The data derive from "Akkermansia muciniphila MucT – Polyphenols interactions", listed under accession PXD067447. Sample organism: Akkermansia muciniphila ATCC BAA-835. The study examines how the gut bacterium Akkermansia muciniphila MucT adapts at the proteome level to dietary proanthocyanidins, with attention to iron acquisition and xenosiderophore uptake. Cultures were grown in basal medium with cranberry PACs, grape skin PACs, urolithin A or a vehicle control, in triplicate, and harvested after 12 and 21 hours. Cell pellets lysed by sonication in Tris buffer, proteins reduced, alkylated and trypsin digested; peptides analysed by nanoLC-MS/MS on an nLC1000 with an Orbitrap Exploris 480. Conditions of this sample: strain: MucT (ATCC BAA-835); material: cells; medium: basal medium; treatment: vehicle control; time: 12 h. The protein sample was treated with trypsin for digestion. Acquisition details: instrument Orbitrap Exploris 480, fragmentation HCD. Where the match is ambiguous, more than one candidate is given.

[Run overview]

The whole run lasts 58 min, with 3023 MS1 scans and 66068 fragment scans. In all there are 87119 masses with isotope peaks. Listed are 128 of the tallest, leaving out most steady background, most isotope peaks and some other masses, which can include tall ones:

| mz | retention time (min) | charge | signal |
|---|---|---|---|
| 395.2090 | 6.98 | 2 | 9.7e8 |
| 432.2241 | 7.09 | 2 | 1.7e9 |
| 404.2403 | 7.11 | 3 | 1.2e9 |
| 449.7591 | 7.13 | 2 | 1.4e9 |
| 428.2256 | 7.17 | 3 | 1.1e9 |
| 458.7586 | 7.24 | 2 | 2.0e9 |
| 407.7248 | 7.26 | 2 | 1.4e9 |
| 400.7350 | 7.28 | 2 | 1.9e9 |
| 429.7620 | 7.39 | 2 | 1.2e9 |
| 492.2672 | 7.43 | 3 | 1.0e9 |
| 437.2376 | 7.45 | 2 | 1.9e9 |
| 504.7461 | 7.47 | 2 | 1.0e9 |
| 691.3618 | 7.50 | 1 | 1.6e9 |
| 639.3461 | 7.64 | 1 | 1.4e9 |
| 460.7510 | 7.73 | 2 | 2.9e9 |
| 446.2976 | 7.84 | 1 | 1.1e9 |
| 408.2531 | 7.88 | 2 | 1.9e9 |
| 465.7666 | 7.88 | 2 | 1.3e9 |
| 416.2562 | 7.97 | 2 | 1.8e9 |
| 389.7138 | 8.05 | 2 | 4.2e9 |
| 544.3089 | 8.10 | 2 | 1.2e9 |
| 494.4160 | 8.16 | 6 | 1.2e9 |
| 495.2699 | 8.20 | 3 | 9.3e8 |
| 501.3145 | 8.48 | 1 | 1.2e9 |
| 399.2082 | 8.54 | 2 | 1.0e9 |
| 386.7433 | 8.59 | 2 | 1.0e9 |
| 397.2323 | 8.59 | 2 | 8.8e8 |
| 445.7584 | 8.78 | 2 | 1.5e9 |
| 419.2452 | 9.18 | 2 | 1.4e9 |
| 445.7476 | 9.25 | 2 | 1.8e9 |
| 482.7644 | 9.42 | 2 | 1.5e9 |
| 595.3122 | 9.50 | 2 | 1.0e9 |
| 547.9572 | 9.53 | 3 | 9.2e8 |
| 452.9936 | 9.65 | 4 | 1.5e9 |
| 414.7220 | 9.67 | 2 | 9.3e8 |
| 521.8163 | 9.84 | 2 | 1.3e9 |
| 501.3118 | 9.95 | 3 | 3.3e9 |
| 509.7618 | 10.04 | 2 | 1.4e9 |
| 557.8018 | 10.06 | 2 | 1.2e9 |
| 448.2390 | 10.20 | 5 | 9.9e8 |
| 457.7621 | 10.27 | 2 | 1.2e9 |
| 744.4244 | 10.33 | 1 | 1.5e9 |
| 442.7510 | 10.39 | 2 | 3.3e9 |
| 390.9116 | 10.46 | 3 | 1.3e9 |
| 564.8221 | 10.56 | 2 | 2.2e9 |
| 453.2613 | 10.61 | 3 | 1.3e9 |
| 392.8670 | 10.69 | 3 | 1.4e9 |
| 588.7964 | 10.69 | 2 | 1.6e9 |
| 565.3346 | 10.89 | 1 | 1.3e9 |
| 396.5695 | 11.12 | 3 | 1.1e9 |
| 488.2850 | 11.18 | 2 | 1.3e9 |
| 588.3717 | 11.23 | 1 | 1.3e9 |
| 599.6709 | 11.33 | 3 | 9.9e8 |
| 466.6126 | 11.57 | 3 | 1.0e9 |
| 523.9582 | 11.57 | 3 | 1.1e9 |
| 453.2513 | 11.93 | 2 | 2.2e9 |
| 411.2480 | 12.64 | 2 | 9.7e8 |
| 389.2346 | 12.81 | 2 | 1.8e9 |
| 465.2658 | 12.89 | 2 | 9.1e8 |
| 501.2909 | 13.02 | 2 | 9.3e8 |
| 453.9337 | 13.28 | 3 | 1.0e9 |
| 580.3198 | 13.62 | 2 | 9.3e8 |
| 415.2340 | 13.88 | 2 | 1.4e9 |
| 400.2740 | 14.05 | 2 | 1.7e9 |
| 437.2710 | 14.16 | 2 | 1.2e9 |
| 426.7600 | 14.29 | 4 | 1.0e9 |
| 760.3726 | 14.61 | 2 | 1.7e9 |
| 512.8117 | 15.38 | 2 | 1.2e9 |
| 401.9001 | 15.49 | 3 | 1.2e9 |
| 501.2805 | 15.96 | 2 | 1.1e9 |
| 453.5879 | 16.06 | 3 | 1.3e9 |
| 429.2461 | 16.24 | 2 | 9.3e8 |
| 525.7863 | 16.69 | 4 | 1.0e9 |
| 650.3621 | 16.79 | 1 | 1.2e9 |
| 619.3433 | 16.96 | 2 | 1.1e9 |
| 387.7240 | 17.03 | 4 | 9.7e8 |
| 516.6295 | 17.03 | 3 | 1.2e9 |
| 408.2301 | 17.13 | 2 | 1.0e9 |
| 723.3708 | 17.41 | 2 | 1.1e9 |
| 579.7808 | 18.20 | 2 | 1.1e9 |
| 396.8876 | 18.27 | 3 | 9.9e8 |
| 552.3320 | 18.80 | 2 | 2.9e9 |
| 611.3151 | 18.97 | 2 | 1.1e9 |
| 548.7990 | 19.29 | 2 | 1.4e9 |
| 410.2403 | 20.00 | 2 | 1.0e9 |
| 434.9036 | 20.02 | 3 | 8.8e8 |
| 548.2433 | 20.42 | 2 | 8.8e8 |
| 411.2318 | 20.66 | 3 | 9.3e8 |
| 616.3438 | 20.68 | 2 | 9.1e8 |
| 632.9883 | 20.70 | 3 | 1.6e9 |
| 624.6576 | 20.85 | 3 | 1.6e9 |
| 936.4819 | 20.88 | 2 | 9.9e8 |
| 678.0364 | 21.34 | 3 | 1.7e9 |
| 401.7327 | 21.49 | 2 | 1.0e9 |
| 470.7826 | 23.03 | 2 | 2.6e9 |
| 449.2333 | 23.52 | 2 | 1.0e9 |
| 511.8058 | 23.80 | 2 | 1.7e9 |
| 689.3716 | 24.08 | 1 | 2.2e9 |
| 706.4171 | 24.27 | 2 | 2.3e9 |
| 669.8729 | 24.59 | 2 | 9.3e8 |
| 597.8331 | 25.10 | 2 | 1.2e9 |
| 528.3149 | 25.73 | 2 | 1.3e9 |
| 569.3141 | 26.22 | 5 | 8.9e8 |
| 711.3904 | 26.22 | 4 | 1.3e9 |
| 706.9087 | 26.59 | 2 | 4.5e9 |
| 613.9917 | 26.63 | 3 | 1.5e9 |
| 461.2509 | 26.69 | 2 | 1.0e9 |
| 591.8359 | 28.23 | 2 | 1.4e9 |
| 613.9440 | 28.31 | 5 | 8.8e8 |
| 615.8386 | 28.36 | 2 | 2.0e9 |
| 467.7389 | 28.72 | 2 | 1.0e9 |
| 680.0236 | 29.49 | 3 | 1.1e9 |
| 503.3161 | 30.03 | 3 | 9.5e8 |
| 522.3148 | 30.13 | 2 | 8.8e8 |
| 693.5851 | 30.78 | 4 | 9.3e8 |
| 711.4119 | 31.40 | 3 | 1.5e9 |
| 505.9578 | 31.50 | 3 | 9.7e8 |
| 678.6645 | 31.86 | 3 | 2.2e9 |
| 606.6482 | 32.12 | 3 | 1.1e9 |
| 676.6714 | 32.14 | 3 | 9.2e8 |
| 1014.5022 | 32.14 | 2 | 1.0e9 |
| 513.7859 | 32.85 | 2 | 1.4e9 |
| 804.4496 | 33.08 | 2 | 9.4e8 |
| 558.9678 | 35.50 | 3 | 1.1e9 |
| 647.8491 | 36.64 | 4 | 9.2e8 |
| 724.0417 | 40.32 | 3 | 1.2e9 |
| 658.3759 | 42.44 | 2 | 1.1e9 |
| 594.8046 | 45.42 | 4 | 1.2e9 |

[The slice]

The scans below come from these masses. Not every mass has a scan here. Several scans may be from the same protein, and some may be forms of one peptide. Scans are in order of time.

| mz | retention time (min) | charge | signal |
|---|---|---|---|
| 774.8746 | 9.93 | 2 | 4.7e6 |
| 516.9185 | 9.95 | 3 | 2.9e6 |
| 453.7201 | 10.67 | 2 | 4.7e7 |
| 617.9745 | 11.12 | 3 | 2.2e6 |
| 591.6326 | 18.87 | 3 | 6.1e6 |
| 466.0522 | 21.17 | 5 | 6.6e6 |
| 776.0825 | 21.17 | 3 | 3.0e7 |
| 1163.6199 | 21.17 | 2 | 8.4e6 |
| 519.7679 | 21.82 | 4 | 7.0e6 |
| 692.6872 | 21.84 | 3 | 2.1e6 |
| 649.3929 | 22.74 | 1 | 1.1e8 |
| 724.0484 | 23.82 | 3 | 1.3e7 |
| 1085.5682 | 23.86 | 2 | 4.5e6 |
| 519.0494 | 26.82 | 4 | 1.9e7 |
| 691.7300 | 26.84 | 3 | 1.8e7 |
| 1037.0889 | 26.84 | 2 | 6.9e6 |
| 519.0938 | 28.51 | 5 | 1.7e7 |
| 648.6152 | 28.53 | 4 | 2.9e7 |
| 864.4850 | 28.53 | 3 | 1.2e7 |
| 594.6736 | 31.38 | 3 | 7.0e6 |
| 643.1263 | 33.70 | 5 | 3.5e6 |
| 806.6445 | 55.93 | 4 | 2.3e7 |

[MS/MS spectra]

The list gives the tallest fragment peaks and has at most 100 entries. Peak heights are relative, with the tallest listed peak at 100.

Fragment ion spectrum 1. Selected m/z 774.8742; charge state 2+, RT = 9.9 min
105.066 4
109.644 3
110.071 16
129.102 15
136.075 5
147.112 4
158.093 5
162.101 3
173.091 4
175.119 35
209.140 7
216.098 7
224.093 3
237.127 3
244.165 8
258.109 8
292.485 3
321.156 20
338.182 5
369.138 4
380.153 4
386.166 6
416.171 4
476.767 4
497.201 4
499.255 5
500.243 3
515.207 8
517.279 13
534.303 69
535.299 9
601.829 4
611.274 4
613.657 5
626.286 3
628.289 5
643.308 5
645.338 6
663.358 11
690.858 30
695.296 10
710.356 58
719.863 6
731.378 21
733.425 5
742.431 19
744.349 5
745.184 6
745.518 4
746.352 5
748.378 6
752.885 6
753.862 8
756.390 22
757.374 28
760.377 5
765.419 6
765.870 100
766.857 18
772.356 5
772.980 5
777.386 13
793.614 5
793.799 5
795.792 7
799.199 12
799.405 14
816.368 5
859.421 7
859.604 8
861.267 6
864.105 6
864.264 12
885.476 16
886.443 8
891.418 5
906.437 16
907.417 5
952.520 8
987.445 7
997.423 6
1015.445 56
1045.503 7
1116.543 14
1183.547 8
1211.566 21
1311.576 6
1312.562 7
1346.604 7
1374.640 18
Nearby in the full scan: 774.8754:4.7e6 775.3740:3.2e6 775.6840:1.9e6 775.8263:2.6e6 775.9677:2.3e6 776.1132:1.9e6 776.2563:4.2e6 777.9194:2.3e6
What it could be:
  EASQARENEPVYR (prob. 0.99)
From: Multifunctional fusion protein (msrB, B2UQK3)
Peak identities: y1 175.12; y2 338.18; y4 534.30; y5 663.36; y6 777.39; y7 906.44; y12++ 710.36; b4 416.17; b6 643.31; b7 772.36; b9 1015.45; b11 1211.57; b12 1374.64; y1-NH3 158.09; y2-NH3 321.16; y4-NH3 517.28; y5-H2O 645.34; y6-NH3 760.38; y8-NH3 1045.50; y9-NH3 1116.54; b6-NH3 626.29; b9-H2O 997.42; a2 173.09; a9 987.45; precursor-H2O++ 765.87; internal SQ 216.10; Imm-Y 136.08

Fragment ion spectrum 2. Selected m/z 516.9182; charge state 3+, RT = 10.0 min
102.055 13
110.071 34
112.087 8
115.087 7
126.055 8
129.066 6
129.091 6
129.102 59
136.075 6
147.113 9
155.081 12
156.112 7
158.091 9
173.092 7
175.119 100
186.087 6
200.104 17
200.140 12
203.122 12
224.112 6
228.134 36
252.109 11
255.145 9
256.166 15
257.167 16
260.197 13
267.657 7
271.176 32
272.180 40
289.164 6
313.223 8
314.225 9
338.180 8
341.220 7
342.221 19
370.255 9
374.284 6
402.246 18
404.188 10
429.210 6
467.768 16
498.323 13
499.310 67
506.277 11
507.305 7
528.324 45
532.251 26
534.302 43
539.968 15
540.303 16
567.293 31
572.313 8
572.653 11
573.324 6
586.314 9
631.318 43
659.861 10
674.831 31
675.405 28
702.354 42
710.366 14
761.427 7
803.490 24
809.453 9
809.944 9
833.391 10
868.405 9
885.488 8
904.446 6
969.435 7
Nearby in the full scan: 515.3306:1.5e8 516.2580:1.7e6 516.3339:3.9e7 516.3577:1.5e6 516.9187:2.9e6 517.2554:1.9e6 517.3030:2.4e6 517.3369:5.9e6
The same neutral mass as scan 1, at another charge and at about the same time. Recurring here: scan 1's y1, y2, y4 and y12++.
What it could be:
  EASQARENEPVYR (prob. 0.99)
From: Multifunctional fusion protein (msrB, B2UQK3)
Peak identities: y1 175.12; y2 338.18; y4 534.30; y4++ 267.66; y9++ 567.29; y10++ 631.32; y11++ 674.83; y12++ 710.37; y1-NH3 158.09; b8-H2O 868.41; a1 102.06; a2 173.09; Imm-R-NH3 112.09; Imm-Y 136.08

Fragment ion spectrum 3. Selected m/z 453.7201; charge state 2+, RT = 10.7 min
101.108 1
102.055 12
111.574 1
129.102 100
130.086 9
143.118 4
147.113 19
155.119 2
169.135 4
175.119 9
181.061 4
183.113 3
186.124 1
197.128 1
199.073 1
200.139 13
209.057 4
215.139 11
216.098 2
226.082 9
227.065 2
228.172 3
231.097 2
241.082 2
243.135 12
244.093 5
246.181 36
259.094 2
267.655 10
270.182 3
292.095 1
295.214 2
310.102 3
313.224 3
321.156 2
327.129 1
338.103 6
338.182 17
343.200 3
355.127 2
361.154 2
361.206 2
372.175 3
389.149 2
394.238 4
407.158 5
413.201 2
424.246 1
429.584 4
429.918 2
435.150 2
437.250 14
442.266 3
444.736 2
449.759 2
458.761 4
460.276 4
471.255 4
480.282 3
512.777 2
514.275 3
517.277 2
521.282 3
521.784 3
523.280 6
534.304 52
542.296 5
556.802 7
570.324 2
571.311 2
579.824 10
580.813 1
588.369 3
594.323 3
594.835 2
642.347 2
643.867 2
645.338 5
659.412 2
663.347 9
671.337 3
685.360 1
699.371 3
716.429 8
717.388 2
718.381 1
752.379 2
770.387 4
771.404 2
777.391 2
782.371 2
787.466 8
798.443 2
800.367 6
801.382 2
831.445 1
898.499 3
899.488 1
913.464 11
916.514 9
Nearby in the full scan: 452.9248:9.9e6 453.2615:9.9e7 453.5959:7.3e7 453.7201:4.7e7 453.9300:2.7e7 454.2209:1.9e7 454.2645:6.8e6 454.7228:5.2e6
Against scan 2, the neutral mass is about 642.31 Da lighter. Shared peaks include that scan's y1, y2, y4 and y4++.
What it could be:
  ENEPVYR (prob. 0.99)
From: Multifunctional fusion protein (msrB, B2UQK3)
Peak identities: y1 175.12; y2 338.18; y3 437.25; y4 534.30; y4++ 267.66; y5 663.35; y6 777.39; b2 244.09; y2-NH3 321.16; y4-NH3 517.28; y5-H2O 645.34; b2-H2O 226.08; b2-NH3 227.07; b3-H2O 355.13; a1 102.06; a2 216.10
Probable co-eluting peptide: AKLEEAGAKVDVK [z=3] - y1 147.11; b2 200.14; y2 246.18; b3 313.22; y3 361.21; b4 442.27; y4 460.28; b5 571.31; y5 588.37; b6 642.35; y6 659.41; b7 699.37; y7 716.43; y8 787.47; b9 898.50; y9 916.51

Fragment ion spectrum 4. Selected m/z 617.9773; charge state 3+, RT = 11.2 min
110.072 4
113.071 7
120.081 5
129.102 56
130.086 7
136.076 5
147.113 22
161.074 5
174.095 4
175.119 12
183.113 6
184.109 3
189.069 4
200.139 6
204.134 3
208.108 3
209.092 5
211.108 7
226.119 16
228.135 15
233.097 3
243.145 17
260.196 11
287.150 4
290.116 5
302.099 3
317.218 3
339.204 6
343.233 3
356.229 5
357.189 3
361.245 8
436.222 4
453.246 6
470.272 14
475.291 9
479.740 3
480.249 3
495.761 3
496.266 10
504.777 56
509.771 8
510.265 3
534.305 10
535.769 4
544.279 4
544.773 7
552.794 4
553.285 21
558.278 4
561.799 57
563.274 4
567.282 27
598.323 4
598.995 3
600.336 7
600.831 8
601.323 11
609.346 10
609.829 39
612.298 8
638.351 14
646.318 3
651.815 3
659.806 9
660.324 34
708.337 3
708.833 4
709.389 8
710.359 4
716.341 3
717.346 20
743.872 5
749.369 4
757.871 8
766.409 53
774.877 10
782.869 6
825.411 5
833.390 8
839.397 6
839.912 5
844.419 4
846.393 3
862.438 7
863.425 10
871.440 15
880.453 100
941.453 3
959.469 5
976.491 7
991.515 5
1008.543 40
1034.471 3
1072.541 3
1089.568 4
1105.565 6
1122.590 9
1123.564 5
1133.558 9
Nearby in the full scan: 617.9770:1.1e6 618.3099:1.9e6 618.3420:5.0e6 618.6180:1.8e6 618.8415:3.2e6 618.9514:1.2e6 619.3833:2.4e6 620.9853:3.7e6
Against scan 1, the neutral mass is about 303.18 Da heavier. Recurring here: that scan's y1, y4 and y12++.
What it could be:
  FREASQARENEPVYR (prob. 0.90)
From: Multifunctional fusion protein (msrB, B2UQK3)
Peak identities: y1 175.12; y4 534.31; y9 1133.56; y9++ 567.28; y12++ 710.36; y13++ 774.88; b11++ 659.81; b12++ 708.34; b13++ 757.87; b14++ 839.40; y5-NH3 646.32; y9-H2O++ 558.28; y14-NH3++ 844.42; b2-NH3 287.15; b3-H2O++ 208.11; b13-NH3++ 749.37; precursor-NH3+++ 612.30; Imm-F 120.08; Imm-Y 136.08; b12++ M+1 708.83

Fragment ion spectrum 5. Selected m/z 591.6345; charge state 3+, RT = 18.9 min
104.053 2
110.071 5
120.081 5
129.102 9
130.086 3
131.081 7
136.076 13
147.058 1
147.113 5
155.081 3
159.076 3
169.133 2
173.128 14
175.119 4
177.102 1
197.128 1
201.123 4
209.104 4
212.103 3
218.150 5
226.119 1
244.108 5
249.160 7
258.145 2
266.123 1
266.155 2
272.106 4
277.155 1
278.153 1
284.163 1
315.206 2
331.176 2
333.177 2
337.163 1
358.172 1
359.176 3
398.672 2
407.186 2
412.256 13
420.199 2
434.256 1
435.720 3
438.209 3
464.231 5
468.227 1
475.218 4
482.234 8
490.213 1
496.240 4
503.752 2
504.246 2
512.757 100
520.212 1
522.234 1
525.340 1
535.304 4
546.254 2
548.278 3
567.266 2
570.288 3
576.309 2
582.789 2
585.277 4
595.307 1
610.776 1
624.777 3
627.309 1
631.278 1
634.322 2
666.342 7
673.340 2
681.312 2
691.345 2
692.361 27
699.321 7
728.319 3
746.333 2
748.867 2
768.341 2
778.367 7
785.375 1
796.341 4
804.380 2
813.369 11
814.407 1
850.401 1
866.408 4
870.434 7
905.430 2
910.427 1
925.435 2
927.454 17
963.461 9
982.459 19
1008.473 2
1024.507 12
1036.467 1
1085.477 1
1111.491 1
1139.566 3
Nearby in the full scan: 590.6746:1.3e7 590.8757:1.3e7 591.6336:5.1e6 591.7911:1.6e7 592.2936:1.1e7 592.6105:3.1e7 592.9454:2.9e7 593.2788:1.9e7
What it could be:
  YLDKNPGGYCHIPPAK (prob. 0.99)
From: Multifunctional fusion protein (msrB, B2UQK3)
Peak identities: y1 147.11; y2 218.15; y3 315.21; y4 412.26; y5 525.34; y11 1139.57; y11++ 570.29; y12++ 627.31; y13++ 691.35; y14++ 748.87; b2 277.16; b5 634.32; b9 1008.47; b10 1111.49; b11++ 624.78; b12++ 681.31; b14++ 778.37; y1-H2O 129.10; y1-NH3 130.09; y2-NH3 201.12; a2 249.16; Imm-H 110.07; Imm-Y 136.08
Probable co-eluting peptide: SAPGGFMTMKR [z=2] - b2 159.08; y1 175.12; y3 434.26; y4 535.30; y5 666.34; y7 870.43; y8 927.45; y9 1024.51

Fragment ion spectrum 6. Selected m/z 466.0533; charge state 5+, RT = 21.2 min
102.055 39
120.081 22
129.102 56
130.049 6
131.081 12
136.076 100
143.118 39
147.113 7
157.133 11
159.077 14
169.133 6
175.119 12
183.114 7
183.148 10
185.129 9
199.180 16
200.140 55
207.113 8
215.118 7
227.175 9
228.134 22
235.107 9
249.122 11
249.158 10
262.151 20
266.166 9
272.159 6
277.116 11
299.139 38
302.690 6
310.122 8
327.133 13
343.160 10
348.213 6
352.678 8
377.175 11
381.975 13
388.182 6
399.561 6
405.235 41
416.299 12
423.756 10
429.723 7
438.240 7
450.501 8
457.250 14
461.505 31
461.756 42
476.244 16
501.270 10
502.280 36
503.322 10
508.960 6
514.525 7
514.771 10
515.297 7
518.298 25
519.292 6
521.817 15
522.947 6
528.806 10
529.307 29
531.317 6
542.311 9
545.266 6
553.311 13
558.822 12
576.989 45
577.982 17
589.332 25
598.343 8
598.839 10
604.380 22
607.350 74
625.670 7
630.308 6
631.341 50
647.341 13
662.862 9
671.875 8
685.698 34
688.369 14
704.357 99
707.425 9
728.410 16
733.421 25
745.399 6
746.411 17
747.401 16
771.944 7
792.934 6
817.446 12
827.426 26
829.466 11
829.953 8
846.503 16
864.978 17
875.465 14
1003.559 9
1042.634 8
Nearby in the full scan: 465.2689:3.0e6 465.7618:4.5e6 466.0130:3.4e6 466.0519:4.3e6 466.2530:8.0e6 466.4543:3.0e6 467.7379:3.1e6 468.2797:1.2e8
What it could be:
  TGIYYADEKDKPVIETSLKR (prob. 0.99)
From: Multifunctional fusion protein (msrB, B2UQK3)
Peak identities: y1 175.12; y3 416.30; y4 503.32; y5 604.38; y5++ 302.69; y6 733.42; y7 846.50; y7++ 423.76; y9 1042.63; y9++ 521.82; y9+++ 348.21; y12++ 707.43; y13++ 771.94; y14++ 829.47; y14+++ 553.31; y15++ 864.98; y15+++ 576.99; y16+++ 631.34; y17+++ 685.70; b2 159.08; b3 272.16; y3-NH3++ 200.14; a2 131.08; internal EKDK 501.27; Imm-E 102.06; Imm-Y 136.08
Probable co-eluting peptide: NLDLVDSR [z=2] - b2 228.13; y2 262.15; b3 343.16; y3 377.18; y4 476.24; y5 589.33; y6 704.36; y7 817.45

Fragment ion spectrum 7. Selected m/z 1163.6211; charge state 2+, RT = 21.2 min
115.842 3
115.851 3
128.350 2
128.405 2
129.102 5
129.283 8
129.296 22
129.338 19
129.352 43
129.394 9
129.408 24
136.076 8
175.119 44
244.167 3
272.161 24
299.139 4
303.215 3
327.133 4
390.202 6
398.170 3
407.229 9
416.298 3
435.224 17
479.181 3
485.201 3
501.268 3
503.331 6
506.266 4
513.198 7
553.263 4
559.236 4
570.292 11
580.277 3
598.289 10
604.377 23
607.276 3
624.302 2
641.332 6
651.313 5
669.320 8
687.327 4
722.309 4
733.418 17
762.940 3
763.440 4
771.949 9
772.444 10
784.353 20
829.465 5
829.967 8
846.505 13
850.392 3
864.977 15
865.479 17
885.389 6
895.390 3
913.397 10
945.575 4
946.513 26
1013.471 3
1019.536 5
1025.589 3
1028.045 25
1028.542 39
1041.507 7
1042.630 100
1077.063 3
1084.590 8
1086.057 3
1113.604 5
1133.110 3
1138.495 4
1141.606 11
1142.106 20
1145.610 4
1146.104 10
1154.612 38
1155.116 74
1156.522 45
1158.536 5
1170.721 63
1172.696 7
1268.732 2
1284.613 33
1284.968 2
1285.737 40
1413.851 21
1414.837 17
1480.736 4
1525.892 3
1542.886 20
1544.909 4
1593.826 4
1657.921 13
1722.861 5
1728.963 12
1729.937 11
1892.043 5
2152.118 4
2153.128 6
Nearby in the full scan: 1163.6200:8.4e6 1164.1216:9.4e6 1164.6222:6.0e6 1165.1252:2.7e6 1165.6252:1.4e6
The same neutral mass as scan 6, in a different charge state and at about the same time. Recurring here: that scan's y4, y5, y6, y7, y9, y13++, y14++ and y15++.
What it could be:
  TGIYYADEKDKPVIETSLKR (prob. 0.99)
From: Multifunctional fusion protein (msrB, B2UQK3)
Peak identities: y1 175.12; y2 303.22; y3 416.30; y4 503.33; y5 604.38; y6 733.42; y7 846.51; y8 945.58; y9 1042.63; y10 1170.72; y11 1285.74; y12 1413.85; y13 1542.89; y13++ 771.95; y14 1657.92; y14++ 829.47; y15 1728.96; y15++ 864.98; y16 1892.04; y16++ 946.51; y17++ 1028.05; y18++ 1084.59; b3 272.16; b4 435.22; b5 598.29; b6 669.32; b7 784.35; b8 913.40; b9 1041.51; b10 1156.52; b11 1284.61; b13 1480.74; b14 1593.83; b15 1722.86; b19 2152.12; y9-NH3 1025.59; y11-NH3 1268.73; y13-H2O++ 762.94; y13-NH3++ 763.44; y17-NH3++ 1019.54; b5-H2O 580.28; b6-H2O 651.31; b8-H2O 895.39; b10-H2O 1138.50; a3 244.17; a4 407.23; a5 570.29; a6 641.33; precursor-H2O++ 1154.61; precursor-NH3++ 1155.12; internal YY-CO 299.14; internal YY 327.13; internal YYA 398.17; internal YADE 479.18; internal EKDK 501.27; internal YYAD 513.20; Imm-Y 136.08; y13++ M+1 772.44; y14++ M+1 829.97; y15++ M+1 865.48; y17++ M+1 1028.54; b19 M+1 2153.13

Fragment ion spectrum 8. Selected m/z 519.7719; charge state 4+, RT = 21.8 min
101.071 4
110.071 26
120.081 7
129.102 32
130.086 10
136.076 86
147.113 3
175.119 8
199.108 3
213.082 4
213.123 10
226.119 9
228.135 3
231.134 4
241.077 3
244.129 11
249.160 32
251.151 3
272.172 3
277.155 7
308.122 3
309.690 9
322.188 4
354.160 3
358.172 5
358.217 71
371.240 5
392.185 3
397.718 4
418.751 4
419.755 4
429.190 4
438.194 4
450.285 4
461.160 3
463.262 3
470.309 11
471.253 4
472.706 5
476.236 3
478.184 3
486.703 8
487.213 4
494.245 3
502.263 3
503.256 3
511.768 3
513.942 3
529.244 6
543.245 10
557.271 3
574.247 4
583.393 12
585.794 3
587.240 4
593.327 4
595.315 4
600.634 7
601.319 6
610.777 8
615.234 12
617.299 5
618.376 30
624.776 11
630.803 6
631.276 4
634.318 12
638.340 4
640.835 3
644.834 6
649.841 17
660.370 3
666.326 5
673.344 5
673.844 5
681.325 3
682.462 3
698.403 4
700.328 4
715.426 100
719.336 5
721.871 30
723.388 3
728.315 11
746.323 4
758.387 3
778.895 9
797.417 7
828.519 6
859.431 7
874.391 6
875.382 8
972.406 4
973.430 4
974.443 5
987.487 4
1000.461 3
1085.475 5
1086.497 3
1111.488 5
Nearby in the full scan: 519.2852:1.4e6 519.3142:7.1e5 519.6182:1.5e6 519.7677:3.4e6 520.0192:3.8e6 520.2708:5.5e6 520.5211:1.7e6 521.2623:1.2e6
Relative to scan 5, this peptide measures about 303.18 Da heavier. Recurring here: scan 5's b2, b5, b10, b11++ and b12++. Moved by the same mass, divided by the ion's charge: that scan's y1 to 450.29 (y3 here), y3 to 618.38 (y5 here), y4 to 715.43 (y6 here), y5 to 828.52 (y7 here), y11++ to 721.87 (y13++ here).
What it could be:
  YLDKNPGGYCHIPPAKFR (prob. 0.90)
From: Multifunctional fusion protein (msrB, B2UQK3)
Peak identities: y1 175.12; y2 322.19; y3 450.29; y5 618.38; y5++ 309.69; y6 715.43; y6++ 358.22; y7 828.52; y11++ 644.83; y12++ 673.34; y13++ 721.87; y14++ 778.90; y16+++ 600.63; y17+++ 638.34; b2 277.16; b3 392.19; b5 634.32; b10 1111.49; b11++ 624.78; b12++ 681.33; y6-NH3 698.40; b4-H2O 502.26; b4-NH3 503.26; b5-NH3 617.30; a2 249.16; internal CH-CO 213.08; internal CH 241.08; internal DK 244.13; internal HI 251.15; internal CHI 354.16; internal DKN 358.17; internal GYCH 461.16; internal PGGYCH 615.23; Imm-H 110.07; Imm-F 120.08; Imm-Y 136.08; y12++ M+1 673.84

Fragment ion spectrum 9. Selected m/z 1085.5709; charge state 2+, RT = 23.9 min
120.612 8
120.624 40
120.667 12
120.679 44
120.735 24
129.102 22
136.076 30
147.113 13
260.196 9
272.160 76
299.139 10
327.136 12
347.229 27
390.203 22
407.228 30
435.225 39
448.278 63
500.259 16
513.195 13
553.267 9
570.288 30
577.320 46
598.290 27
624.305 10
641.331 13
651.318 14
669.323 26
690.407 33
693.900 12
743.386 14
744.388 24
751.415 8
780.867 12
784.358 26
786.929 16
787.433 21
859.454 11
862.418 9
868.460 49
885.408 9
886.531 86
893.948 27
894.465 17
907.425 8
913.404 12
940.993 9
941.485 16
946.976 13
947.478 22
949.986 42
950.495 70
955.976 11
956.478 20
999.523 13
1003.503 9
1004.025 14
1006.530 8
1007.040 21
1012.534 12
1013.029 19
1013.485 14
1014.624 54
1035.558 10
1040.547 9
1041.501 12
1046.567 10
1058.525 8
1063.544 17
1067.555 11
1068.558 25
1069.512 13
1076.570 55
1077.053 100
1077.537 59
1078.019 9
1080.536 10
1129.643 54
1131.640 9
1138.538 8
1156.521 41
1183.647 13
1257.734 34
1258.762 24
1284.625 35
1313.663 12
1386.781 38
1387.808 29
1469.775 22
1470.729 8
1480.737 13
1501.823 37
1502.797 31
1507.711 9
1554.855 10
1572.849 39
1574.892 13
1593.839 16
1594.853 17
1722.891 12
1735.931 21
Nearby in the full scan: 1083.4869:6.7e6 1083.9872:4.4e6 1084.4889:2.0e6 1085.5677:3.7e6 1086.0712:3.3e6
Against scan 7, this peptide measures about 156.10 Da lighter. Recurring here: that scan's b7, b8, b9, b10, b11, b13, b14 and b15. Moved by the same mass: that scan's y2 to 147.11 (y1 here), y3 to 260.20 (y2 here), y4 to 347.23 (y3 here), y5 to 448.28 (y4 here), y6 to 577.32 (y5 here).
What it could be:
  TGIYYADEKDKPVIETSLK (prob. 0.99)
From: Multifunctional fusion protein (msrB, B2UQK3)
Peak identities: y1 147.11; y2 260.20; y3 347.23; y4 448.28; y5 577.32; y6 690.41; y8 886.53; y9 1014.62; y10 1129.64; y11 1257.73; y12 1386.78; y12++ 693.90; y13 1501.82; y13++ 751.42; y14 1572.85; y14++ 786.93; y15 1735.93; y15++ 868.46; y16++ 949.99; y17++ 1006.53; b3 272.16; b4 435.23; b5 598.29; b6 669.32; b7 784.36; b8 913.40; b9 1041.50; b10 1156.52; b11 1284.63; b13 1480.74; b14 1593.84; b15 1722.89; b17++ 955.98; b18++ 1012.53; y1-H2O 129.10; y14-H2O 1554.86; y15-H2O++ 859.45; y16-H2O++ 940.99; y16-NH3++ 941.49; b6-H2O 651.32; b17-H2O++ 946.98; b17-NH3++ 947.48; b18-H2O++ 1003.50; a4 407.23; a6 641.33; precursor-H2O++ 1076.57; precursor-NH3++ 1077.05; internal YY-CO 299.14; internal YY 327.14; Imm-Y 136.08; y14++ M+1 787.43; y16++ M+1 950.50; b17++ M+1 956.48; b18++ M+1 1013.03; b14 M+1 1594.85

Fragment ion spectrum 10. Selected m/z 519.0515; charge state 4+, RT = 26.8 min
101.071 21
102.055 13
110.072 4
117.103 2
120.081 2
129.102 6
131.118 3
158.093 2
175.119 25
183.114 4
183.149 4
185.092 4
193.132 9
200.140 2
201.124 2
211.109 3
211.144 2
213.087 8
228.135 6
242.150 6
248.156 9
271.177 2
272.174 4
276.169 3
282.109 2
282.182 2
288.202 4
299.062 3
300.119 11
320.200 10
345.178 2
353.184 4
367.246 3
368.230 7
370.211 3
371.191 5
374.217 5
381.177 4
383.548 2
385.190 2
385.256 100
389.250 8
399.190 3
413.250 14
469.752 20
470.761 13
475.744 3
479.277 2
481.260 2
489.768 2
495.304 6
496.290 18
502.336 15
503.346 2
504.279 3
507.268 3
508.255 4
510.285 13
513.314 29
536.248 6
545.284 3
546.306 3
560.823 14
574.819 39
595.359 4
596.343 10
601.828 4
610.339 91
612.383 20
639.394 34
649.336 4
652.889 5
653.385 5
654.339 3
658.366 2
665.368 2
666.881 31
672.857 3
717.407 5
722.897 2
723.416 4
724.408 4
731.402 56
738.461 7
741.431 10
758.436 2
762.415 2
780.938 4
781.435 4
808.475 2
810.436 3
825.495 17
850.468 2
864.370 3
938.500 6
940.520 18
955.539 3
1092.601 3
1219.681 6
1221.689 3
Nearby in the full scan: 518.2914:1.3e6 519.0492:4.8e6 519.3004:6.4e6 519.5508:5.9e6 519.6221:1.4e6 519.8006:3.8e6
What it could be:
  LQQHFRQPLAIEVQPLR (prob. 0.99)
From: Multifunctional fusion protein (msrB, B2UQK3)
Peak identities: y1 175.12; y2 288.20; y3 385.26; y3++ 193.13; y4 513.31; y5 612.38; y6 741.43; b2 242.15; b3 370.21; b4 507.27; b5 654.34; b6 810.44; b7 938.50; b7++ 469.75; b9++ 574.82; b9+++ 383.55; b10 1219.68; b10++ 610.34; b11++ 666.88; b12++ 731.40; b13++ 780.94; y1-NH3 158.09; y2-NH3 271.18; y3-H2O 367.25; y3-NH3 368.23; y4-H2O 495.30; y4-NH3 496.29; y5-NH3 595.36; y6-H2O 723.42; b3-NH3 353.18; b10-NH3++ 601.83; b11-NH3++ 658.37; b12-NH3++ 722.90; internal PL-CO 183.15; internal VQ-CO 200.14; internal PL 211.14; internal VQ 228.14; internal PLA 282.18; Imm-Q 101.07; Imm-E 102.06; Imm-H 110.07; Imm-F 120.08; b13++ M+1 781.44

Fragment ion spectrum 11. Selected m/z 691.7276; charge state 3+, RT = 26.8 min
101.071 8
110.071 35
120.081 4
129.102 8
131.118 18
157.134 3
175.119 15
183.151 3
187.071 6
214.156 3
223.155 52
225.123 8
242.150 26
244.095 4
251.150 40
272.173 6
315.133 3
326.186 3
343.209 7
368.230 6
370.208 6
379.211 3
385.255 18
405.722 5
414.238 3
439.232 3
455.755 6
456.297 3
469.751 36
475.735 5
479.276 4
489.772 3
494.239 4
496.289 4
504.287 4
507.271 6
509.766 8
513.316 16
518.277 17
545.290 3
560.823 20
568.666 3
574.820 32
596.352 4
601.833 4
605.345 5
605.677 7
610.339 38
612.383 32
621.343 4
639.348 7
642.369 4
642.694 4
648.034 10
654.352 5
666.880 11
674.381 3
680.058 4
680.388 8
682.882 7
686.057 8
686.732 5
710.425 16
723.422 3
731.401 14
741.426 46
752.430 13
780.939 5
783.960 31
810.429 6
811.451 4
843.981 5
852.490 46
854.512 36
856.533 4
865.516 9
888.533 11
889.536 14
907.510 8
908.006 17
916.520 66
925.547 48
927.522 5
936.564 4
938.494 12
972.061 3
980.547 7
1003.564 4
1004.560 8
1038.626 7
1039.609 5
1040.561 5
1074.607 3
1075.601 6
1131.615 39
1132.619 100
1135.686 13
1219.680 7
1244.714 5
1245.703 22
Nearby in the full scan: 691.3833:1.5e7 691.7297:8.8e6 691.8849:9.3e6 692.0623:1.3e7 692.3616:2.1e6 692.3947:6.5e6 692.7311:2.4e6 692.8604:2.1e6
Same neutral mass as scan 10, in a different charge state and at about the same time. Recurring here: that scan's b11++, b12++, b13++, y1, y3, y4, y5 and y6.
What it could be:
  LQQHFRQPLAIEVQPLR (prob. 0.99)
From: Multifunctional fusion protein (msrB, B2UQK3)
Peak identities: y1 175.12; y3 385.26; y4 513.32; y5 612.38; y6 741.43; y7 854.51; y8 925.55; y9 1038.63; y10 1135.69; y12++ 710.43; y13++ 783.96; y14++ 852.49; y14+++ 568.67; y15++ 916.52; y16++ 980.55; b2 242.15; b3 370.21; b4 507.27; b6++ 405.72; b7 938.49; b7++ 469.75; b8++ 518.28; b9++ 574.82; b10 1219.68; b10++ 610.34; b11++ 666.88; b12++ 731.40; b13++ 780.94; y3-NH3 368.23; y4-NH3 496.29; y6-H2O 723.42; y14-NH3++ 843.98; y15-H2O++ 907.51; y15-NH3++ 908.01; b2-NH3 225.12; b8-NH3++ 509.77; b9-NH3 1131.62; a2 214.16; a4 479.28; precursor-NH3+++ 686.06; Imm-Q 101.07; Imm-H 110.07; Imm-F 120.08
Probable co-eluting peptide: HIGADGYVLLPAR [z=2] - b2 251.15; y3 343.21; b4 379.21; y4 456.30; b5 494.24; y8 888.53; y9 1003.56

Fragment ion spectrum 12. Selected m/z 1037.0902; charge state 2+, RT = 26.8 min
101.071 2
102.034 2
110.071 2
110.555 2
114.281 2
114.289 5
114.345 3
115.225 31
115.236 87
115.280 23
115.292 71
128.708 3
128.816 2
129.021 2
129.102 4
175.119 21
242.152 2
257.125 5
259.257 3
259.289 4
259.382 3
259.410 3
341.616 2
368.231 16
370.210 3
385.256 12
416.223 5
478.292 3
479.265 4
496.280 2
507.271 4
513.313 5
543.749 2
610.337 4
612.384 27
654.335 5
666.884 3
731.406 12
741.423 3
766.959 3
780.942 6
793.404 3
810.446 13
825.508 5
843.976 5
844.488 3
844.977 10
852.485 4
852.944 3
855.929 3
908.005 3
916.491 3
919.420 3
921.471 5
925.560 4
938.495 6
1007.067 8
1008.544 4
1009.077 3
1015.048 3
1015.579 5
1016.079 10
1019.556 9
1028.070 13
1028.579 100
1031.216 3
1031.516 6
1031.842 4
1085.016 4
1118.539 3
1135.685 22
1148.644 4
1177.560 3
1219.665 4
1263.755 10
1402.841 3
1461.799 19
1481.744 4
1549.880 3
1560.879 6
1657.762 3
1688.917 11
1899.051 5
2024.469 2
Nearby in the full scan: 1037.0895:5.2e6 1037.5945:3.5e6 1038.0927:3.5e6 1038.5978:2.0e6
Same neutral mass as scan 11, in a different charge state and at about the same time. The peaks in common include that scan's y1, y3, y4, y5, y6, y8, y10 and y14++.
What it could be:
  LQQHFRQPLAIEVQPLR (prob. 0.99)
From: Multifunctional fusion protein (msrB, B2UQK3)
Peak identities: y1 175.12; y3 385.26; y4 513.31; y5 612.38; y6 741.42; y8 925.56; y10 1135.69; y11 1263.76; y14++ 852.49; b2 242.15; b3 370.21; b4 507.27; b5 654.34; b6 810.45; b7 938.50; b9 1148.64; b10 1219.67; b10++ 610.34; b11++ 666.88; b12 1461.80; b12++ 731.41; b13 1560.88; b13++ 780.94; b14 1688.92; b14++ 844.98; b16 1899.05; y3-NH3 368.23; y4-NH3 496.28; y12-NH3 1402.84; y13-NH3 1549.88; y14-NH3++ 843.98; y15-NH3++ 908.01; b6-NH3 793.40; b7-NH3 921.47; precursor-H2O++ 1028.07; precursor-NH3++ 1028.58; internal QQ 257.13; Imm-Q 101.07; Imm-H 110.07

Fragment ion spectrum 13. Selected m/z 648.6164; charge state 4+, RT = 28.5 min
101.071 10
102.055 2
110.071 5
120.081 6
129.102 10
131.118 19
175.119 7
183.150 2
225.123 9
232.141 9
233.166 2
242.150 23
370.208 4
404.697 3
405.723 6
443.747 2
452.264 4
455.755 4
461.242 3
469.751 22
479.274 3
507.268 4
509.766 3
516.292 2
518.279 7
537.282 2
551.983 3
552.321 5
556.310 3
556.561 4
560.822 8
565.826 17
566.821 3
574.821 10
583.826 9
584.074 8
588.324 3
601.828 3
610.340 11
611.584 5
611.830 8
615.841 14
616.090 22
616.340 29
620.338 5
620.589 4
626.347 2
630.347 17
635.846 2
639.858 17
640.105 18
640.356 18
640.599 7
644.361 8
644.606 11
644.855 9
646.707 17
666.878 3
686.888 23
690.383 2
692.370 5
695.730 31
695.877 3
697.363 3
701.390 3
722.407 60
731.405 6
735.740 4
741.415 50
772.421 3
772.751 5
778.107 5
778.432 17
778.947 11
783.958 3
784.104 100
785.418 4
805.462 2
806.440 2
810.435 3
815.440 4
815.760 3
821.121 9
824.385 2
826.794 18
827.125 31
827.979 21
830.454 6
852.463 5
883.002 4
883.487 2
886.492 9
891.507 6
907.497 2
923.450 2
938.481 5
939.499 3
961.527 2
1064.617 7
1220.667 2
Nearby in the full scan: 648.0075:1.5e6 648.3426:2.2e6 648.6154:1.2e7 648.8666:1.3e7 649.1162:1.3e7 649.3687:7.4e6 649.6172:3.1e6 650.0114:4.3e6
Compared with scan 10, this peptide measures about 518.26 Da heavier. Shared peaks include scan 10's b4, b6, b7++, b9++, b10++, b11++, b12++ and y1. Shifted by that mass, divided by the ion's charge: that scan's y3++ to 452.26 (y7++ here).
What it could be:
  LQQHFRQPLAIEVQPLRQFSR (prob. 0.99)
From: Multifunctional fusion protein (msrB, B2UQK3)
Peak identities: y1 175.12; y4 537.28; y7++ 452.26; y8++ 516.29; y9++ 565.83; y10++ 630.35; y11++ 686.89; y12++ 722.41; y13++ 778.95; y14+++ 551.98; y15++ 891.51; y16+++ 646.71; y17+++ 695.73; y18+++ 741.42; y18++++ 556.31; y19+++ 784.10; y19++++ 588.32; y20+++ 826.79; y20++++ 620.34; b2 242.15; b3 370.21; b4 507.27; b6 810.44; b6++ 405.72; b7++ 469.75; b8++ 518.28; b9++ 574.82; b10++ 610.34; b11++ 666.88; b12++ 731.41; b20+++ 806.44; y7-NH3 886.49; y7-NH3++ 443.75; b2-NH3 225.12; b7-NH3++ 461.24; b8-NH3++ 509.77; b10-NH3++ 601.83; b13-NH3++ 772.42; a4 479.27; precursor-NH3++++ 644.36; Imm-Q 101.07; Imm-E 102.06; Imm-H 110.07; Imm-F 120.08; y14+++ M+1 552.32; y18++++ M+1 556.56; y20++++ M+1 620.59; precursor-NH3++++ M+1 644.61; precursor-NH3++++ M+2 644.86; y20+++ M+1 827.13

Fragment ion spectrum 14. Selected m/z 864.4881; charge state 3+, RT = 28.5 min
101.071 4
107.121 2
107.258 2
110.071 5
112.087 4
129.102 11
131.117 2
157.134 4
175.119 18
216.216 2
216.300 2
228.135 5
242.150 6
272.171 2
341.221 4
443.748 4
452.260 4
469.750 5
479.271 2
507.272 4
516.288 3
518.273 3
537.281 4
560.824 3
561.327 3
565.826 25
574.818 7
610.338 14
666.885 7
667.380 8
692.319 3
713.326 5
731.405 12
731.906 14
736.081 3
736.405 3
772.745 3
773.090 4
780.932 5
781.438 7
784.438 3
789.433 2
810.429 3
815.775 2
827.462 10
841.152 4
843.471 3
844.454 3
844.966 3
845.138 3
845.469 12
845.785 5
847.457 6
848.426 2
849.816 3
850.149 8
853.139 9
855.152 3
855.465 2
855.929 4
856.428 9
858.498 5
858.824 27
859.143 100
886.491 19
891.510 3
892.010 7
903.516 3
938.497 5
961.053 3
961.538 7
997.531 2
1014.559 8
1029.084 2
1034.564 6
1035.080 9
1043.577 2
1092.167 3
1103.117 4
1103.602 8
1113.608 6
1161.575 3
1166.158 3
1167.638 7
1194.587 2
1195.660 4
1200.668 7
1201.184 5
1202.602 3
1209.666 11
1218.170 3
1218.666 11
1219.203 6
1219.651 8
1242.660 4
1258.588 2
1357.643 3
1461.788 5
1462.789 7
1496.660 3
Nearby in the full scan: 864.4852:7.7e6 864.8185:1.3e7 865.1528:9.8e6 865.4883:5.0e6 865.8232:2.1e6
The same neutral mass as scan 13, at another charge and at about the same time. Recurring here: that scan's b11++, b12++, y1, y4, y7++, y8++, y9++ and y15++.
What it could be:
  LQQHFRQPLAIEVQPLRQFSR (prob. 0.99)
From: Multifunctional fusion protein (msrB, B2UQK3)
Peak identities: y1 175.12; y4 537.28; y7 903.52; y7++ 452.26; y8++ 516.29; y9++ 565.83; y14++ 827.46; y15++ 891.51; b2 242.15; b4 507.27; b6 810.43; b7 938.50; b7++ 469.75; b8++ 518.27; b9++ 574.82; b10 1219.65; b10++ 610.34; b11++ 666.89; b12 1461.79; b12++ 731.41; b13++ 780.93; b14++ 844.97; y6-NH3 789.43; y7-NH3 886.49; y7-NH3++ 443.75; y8-NH3 1014.56; y9-NH3 1113.61; y10-NH3 1242.66; y16-NH3++ 961.05; y17-NH3++ 1034.56; y18-NH3++ 1103.12; b20-NH3++ 1200.67; a4 479.27; Imm-Q 101.07; Imm-H 110.07; Imm-R-NH3 112.09; b12++ M+1 731.91; b13++ M+1 781.44; b12 M+1 1462.79

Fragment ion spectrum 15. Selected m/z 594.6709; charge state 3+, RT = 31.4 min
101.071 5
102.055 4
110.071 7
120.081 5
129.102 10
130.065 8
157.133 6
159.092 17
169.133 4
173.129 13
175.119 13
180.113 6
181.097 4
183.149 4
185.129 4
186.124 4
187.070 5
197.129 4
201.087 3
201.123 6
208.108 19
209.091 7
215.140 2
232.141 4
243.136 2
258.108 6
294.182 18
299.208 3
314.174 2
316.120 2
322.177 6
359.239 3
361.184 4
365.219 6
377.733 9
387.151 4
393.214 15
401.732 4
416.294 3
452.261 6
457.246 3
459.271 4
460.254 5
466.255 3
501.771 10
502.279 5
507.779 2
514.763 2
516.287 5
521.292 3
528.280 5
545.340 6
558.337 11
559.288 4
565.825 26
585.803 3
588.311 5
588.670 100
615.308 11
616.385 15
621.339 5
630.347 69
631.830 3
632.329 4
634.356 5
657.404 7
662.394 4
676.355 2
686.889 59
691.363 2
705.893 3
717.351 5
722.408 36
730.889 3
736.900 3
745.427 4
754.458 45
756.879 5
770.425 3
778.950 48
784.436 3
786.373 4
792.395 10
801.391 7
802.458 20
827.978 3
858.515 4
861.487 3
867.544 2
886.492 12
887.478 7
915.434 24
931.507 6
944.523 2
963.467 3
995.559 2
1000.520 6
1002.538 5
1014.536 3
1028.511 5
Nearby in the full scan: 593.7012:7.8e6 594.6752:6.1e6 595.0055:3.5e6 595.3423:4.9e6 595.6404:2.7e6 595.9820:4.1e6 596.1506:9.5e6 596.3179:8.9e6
Relative to scan 13, this peptide measures about 809.45 Da lighter. Shared peaks include scan 13's y1, y7++, y8++, y9++, y10++, y11++, y12++ and y13++.
What it could be:
  QPLAIEVQPLRQFSR (prob. 0.99)
From: Multifunctional fusion protein (msrB, B2UQK3)
Peak identities: y1 175.12; y7++ 452.26; y8++ 516.29; y9++ 565.83; y10++ 630.35; y11++ 686.89; y12++ 722.41; y13++ 778.95; y5-NH3 676.36; y7-NH3 886.49; y8-NH3++ 507.78; y10-H2O++ 621.34; b2-H2O 208.11; b2-NH3 209.09; b3-NH3 322.18; b4-NH3 393.21; b6-H2O 634.36; b8-H2O 861.49; a1 101.07; precursor-H2O+++ 588.67; internal LA-CO 157.13; internal LA 185.13; internal IE-CO 215.14; internal IE 243.14; internal AIE 314.17; Imm-E 102.06; Imm-F 120.08
Probable co-eluting peptide: GKLPTGPINHMDPLWEQVEGR [z=4] - b2 186.12; y2 232.14; b3 299.21; y3 361.18; y4 460.25; y5 588.31; y6 717.35

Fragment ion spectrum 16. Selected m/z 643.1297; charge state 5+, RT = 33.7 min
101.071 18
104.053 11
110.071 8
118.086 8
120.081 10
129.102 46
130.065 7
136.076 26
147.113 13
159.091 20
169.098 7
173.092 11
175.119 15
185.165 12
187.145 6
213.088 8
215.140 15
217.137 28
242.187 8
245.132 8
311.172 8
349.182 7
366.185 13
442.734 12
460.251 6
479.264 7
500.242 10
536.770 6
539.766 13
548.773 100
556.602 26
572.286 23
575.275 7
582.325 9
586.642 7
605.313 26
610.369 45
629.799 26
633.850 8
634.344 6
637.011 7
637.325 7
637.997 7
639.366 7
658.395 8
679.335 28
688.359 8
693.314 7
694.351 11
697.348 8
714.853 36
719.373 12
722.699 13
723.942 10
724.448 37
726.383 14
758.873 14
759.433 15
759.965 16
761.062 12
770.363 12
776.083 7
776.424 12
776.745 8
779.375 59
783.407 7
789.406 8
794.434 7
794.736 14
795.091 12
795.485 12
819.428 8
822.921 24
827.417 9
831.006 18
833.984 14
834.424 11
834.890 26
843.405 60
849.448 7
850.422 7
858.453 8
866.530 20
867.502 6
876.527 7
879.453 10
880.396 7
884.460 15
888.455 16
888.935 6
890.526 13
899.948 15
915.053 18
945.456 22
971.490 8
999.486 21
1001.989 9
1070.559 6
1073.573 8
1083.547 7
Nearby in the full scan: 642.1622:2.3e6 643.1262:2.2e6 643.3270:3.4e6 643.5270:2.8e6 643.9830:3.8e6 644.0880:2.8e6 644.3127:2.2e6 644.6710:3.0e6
What it could be: unidentified

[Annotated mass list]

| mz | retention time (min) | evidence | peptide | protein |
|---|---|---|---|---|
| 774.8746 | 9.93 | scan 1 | EASQARENEPVYR | msrB |
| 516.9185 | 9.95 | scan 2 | EASQARENEPVYR | msrB |
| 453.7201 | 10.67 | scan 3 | ENEPVYR | msrB |
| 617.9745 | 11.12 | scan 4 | FREASQARENEPVYR | msrB |
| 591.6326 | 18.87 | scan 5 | YLDKNPGGYCHIPPAK | msrB |
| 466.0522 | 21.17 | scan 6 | TGIYYADEKDKPVIETSLKR | msrB |
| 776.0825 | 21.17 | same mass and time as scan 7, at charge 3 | TGIYYADEKDKPVIETSLKR | msrB |
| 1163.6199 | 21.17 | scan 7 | TGIYYADEKDKPVIETSLKR | msrB |
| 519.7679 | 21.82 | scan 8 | YLDKNPGGYCHIPPAKFR | msrB |
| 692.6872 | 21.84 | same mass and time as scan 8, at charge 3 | YLDKNPGGYCHIPPAKFR | msrB |
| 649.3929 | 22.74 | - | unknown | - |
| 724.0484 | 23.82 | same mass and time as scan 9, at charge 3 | TGIYYADEKDKPVIETSLK | msrB |
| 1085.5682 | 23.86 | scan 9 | TGIYYADEKDKPVIETSLK | msrB |
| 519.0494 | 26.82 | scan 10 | LQQHFRQPLAIEVQPLR | msrB |
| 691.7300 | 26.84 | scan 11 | LQQHFRQPLAIEVQPLR | msrB |
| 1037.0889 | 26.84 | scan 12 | LQQHFRQPLAIEVQPLR | msrB |
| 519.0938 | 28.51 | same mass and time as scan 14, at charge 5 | LQQHFRQPLAIEVQPLRQFSR | msrB |
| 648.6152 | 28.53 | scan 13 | LQQHFRQPLAIEVQPLRQFSR | msrB |
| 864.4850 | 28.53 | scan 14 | LQQHFRQPLAIEVQPLRQFSR | msrB |
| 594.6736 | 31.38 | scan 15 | QPLAIEVQPLRQFSR | msrB |
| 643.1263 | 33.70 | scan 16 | unknown | - |
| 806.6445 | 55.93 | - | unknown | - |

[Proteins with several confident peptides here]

- Scans 1, 2, 3, 4, 5, 6, 7, 8, 9, 10, 11, 12, 13, 14 and 15: 10 peptides of Multifunctional fusion protein (msrB, B2UQK3). These scans cover residues 143-183 and 191-221 of its 375 residues.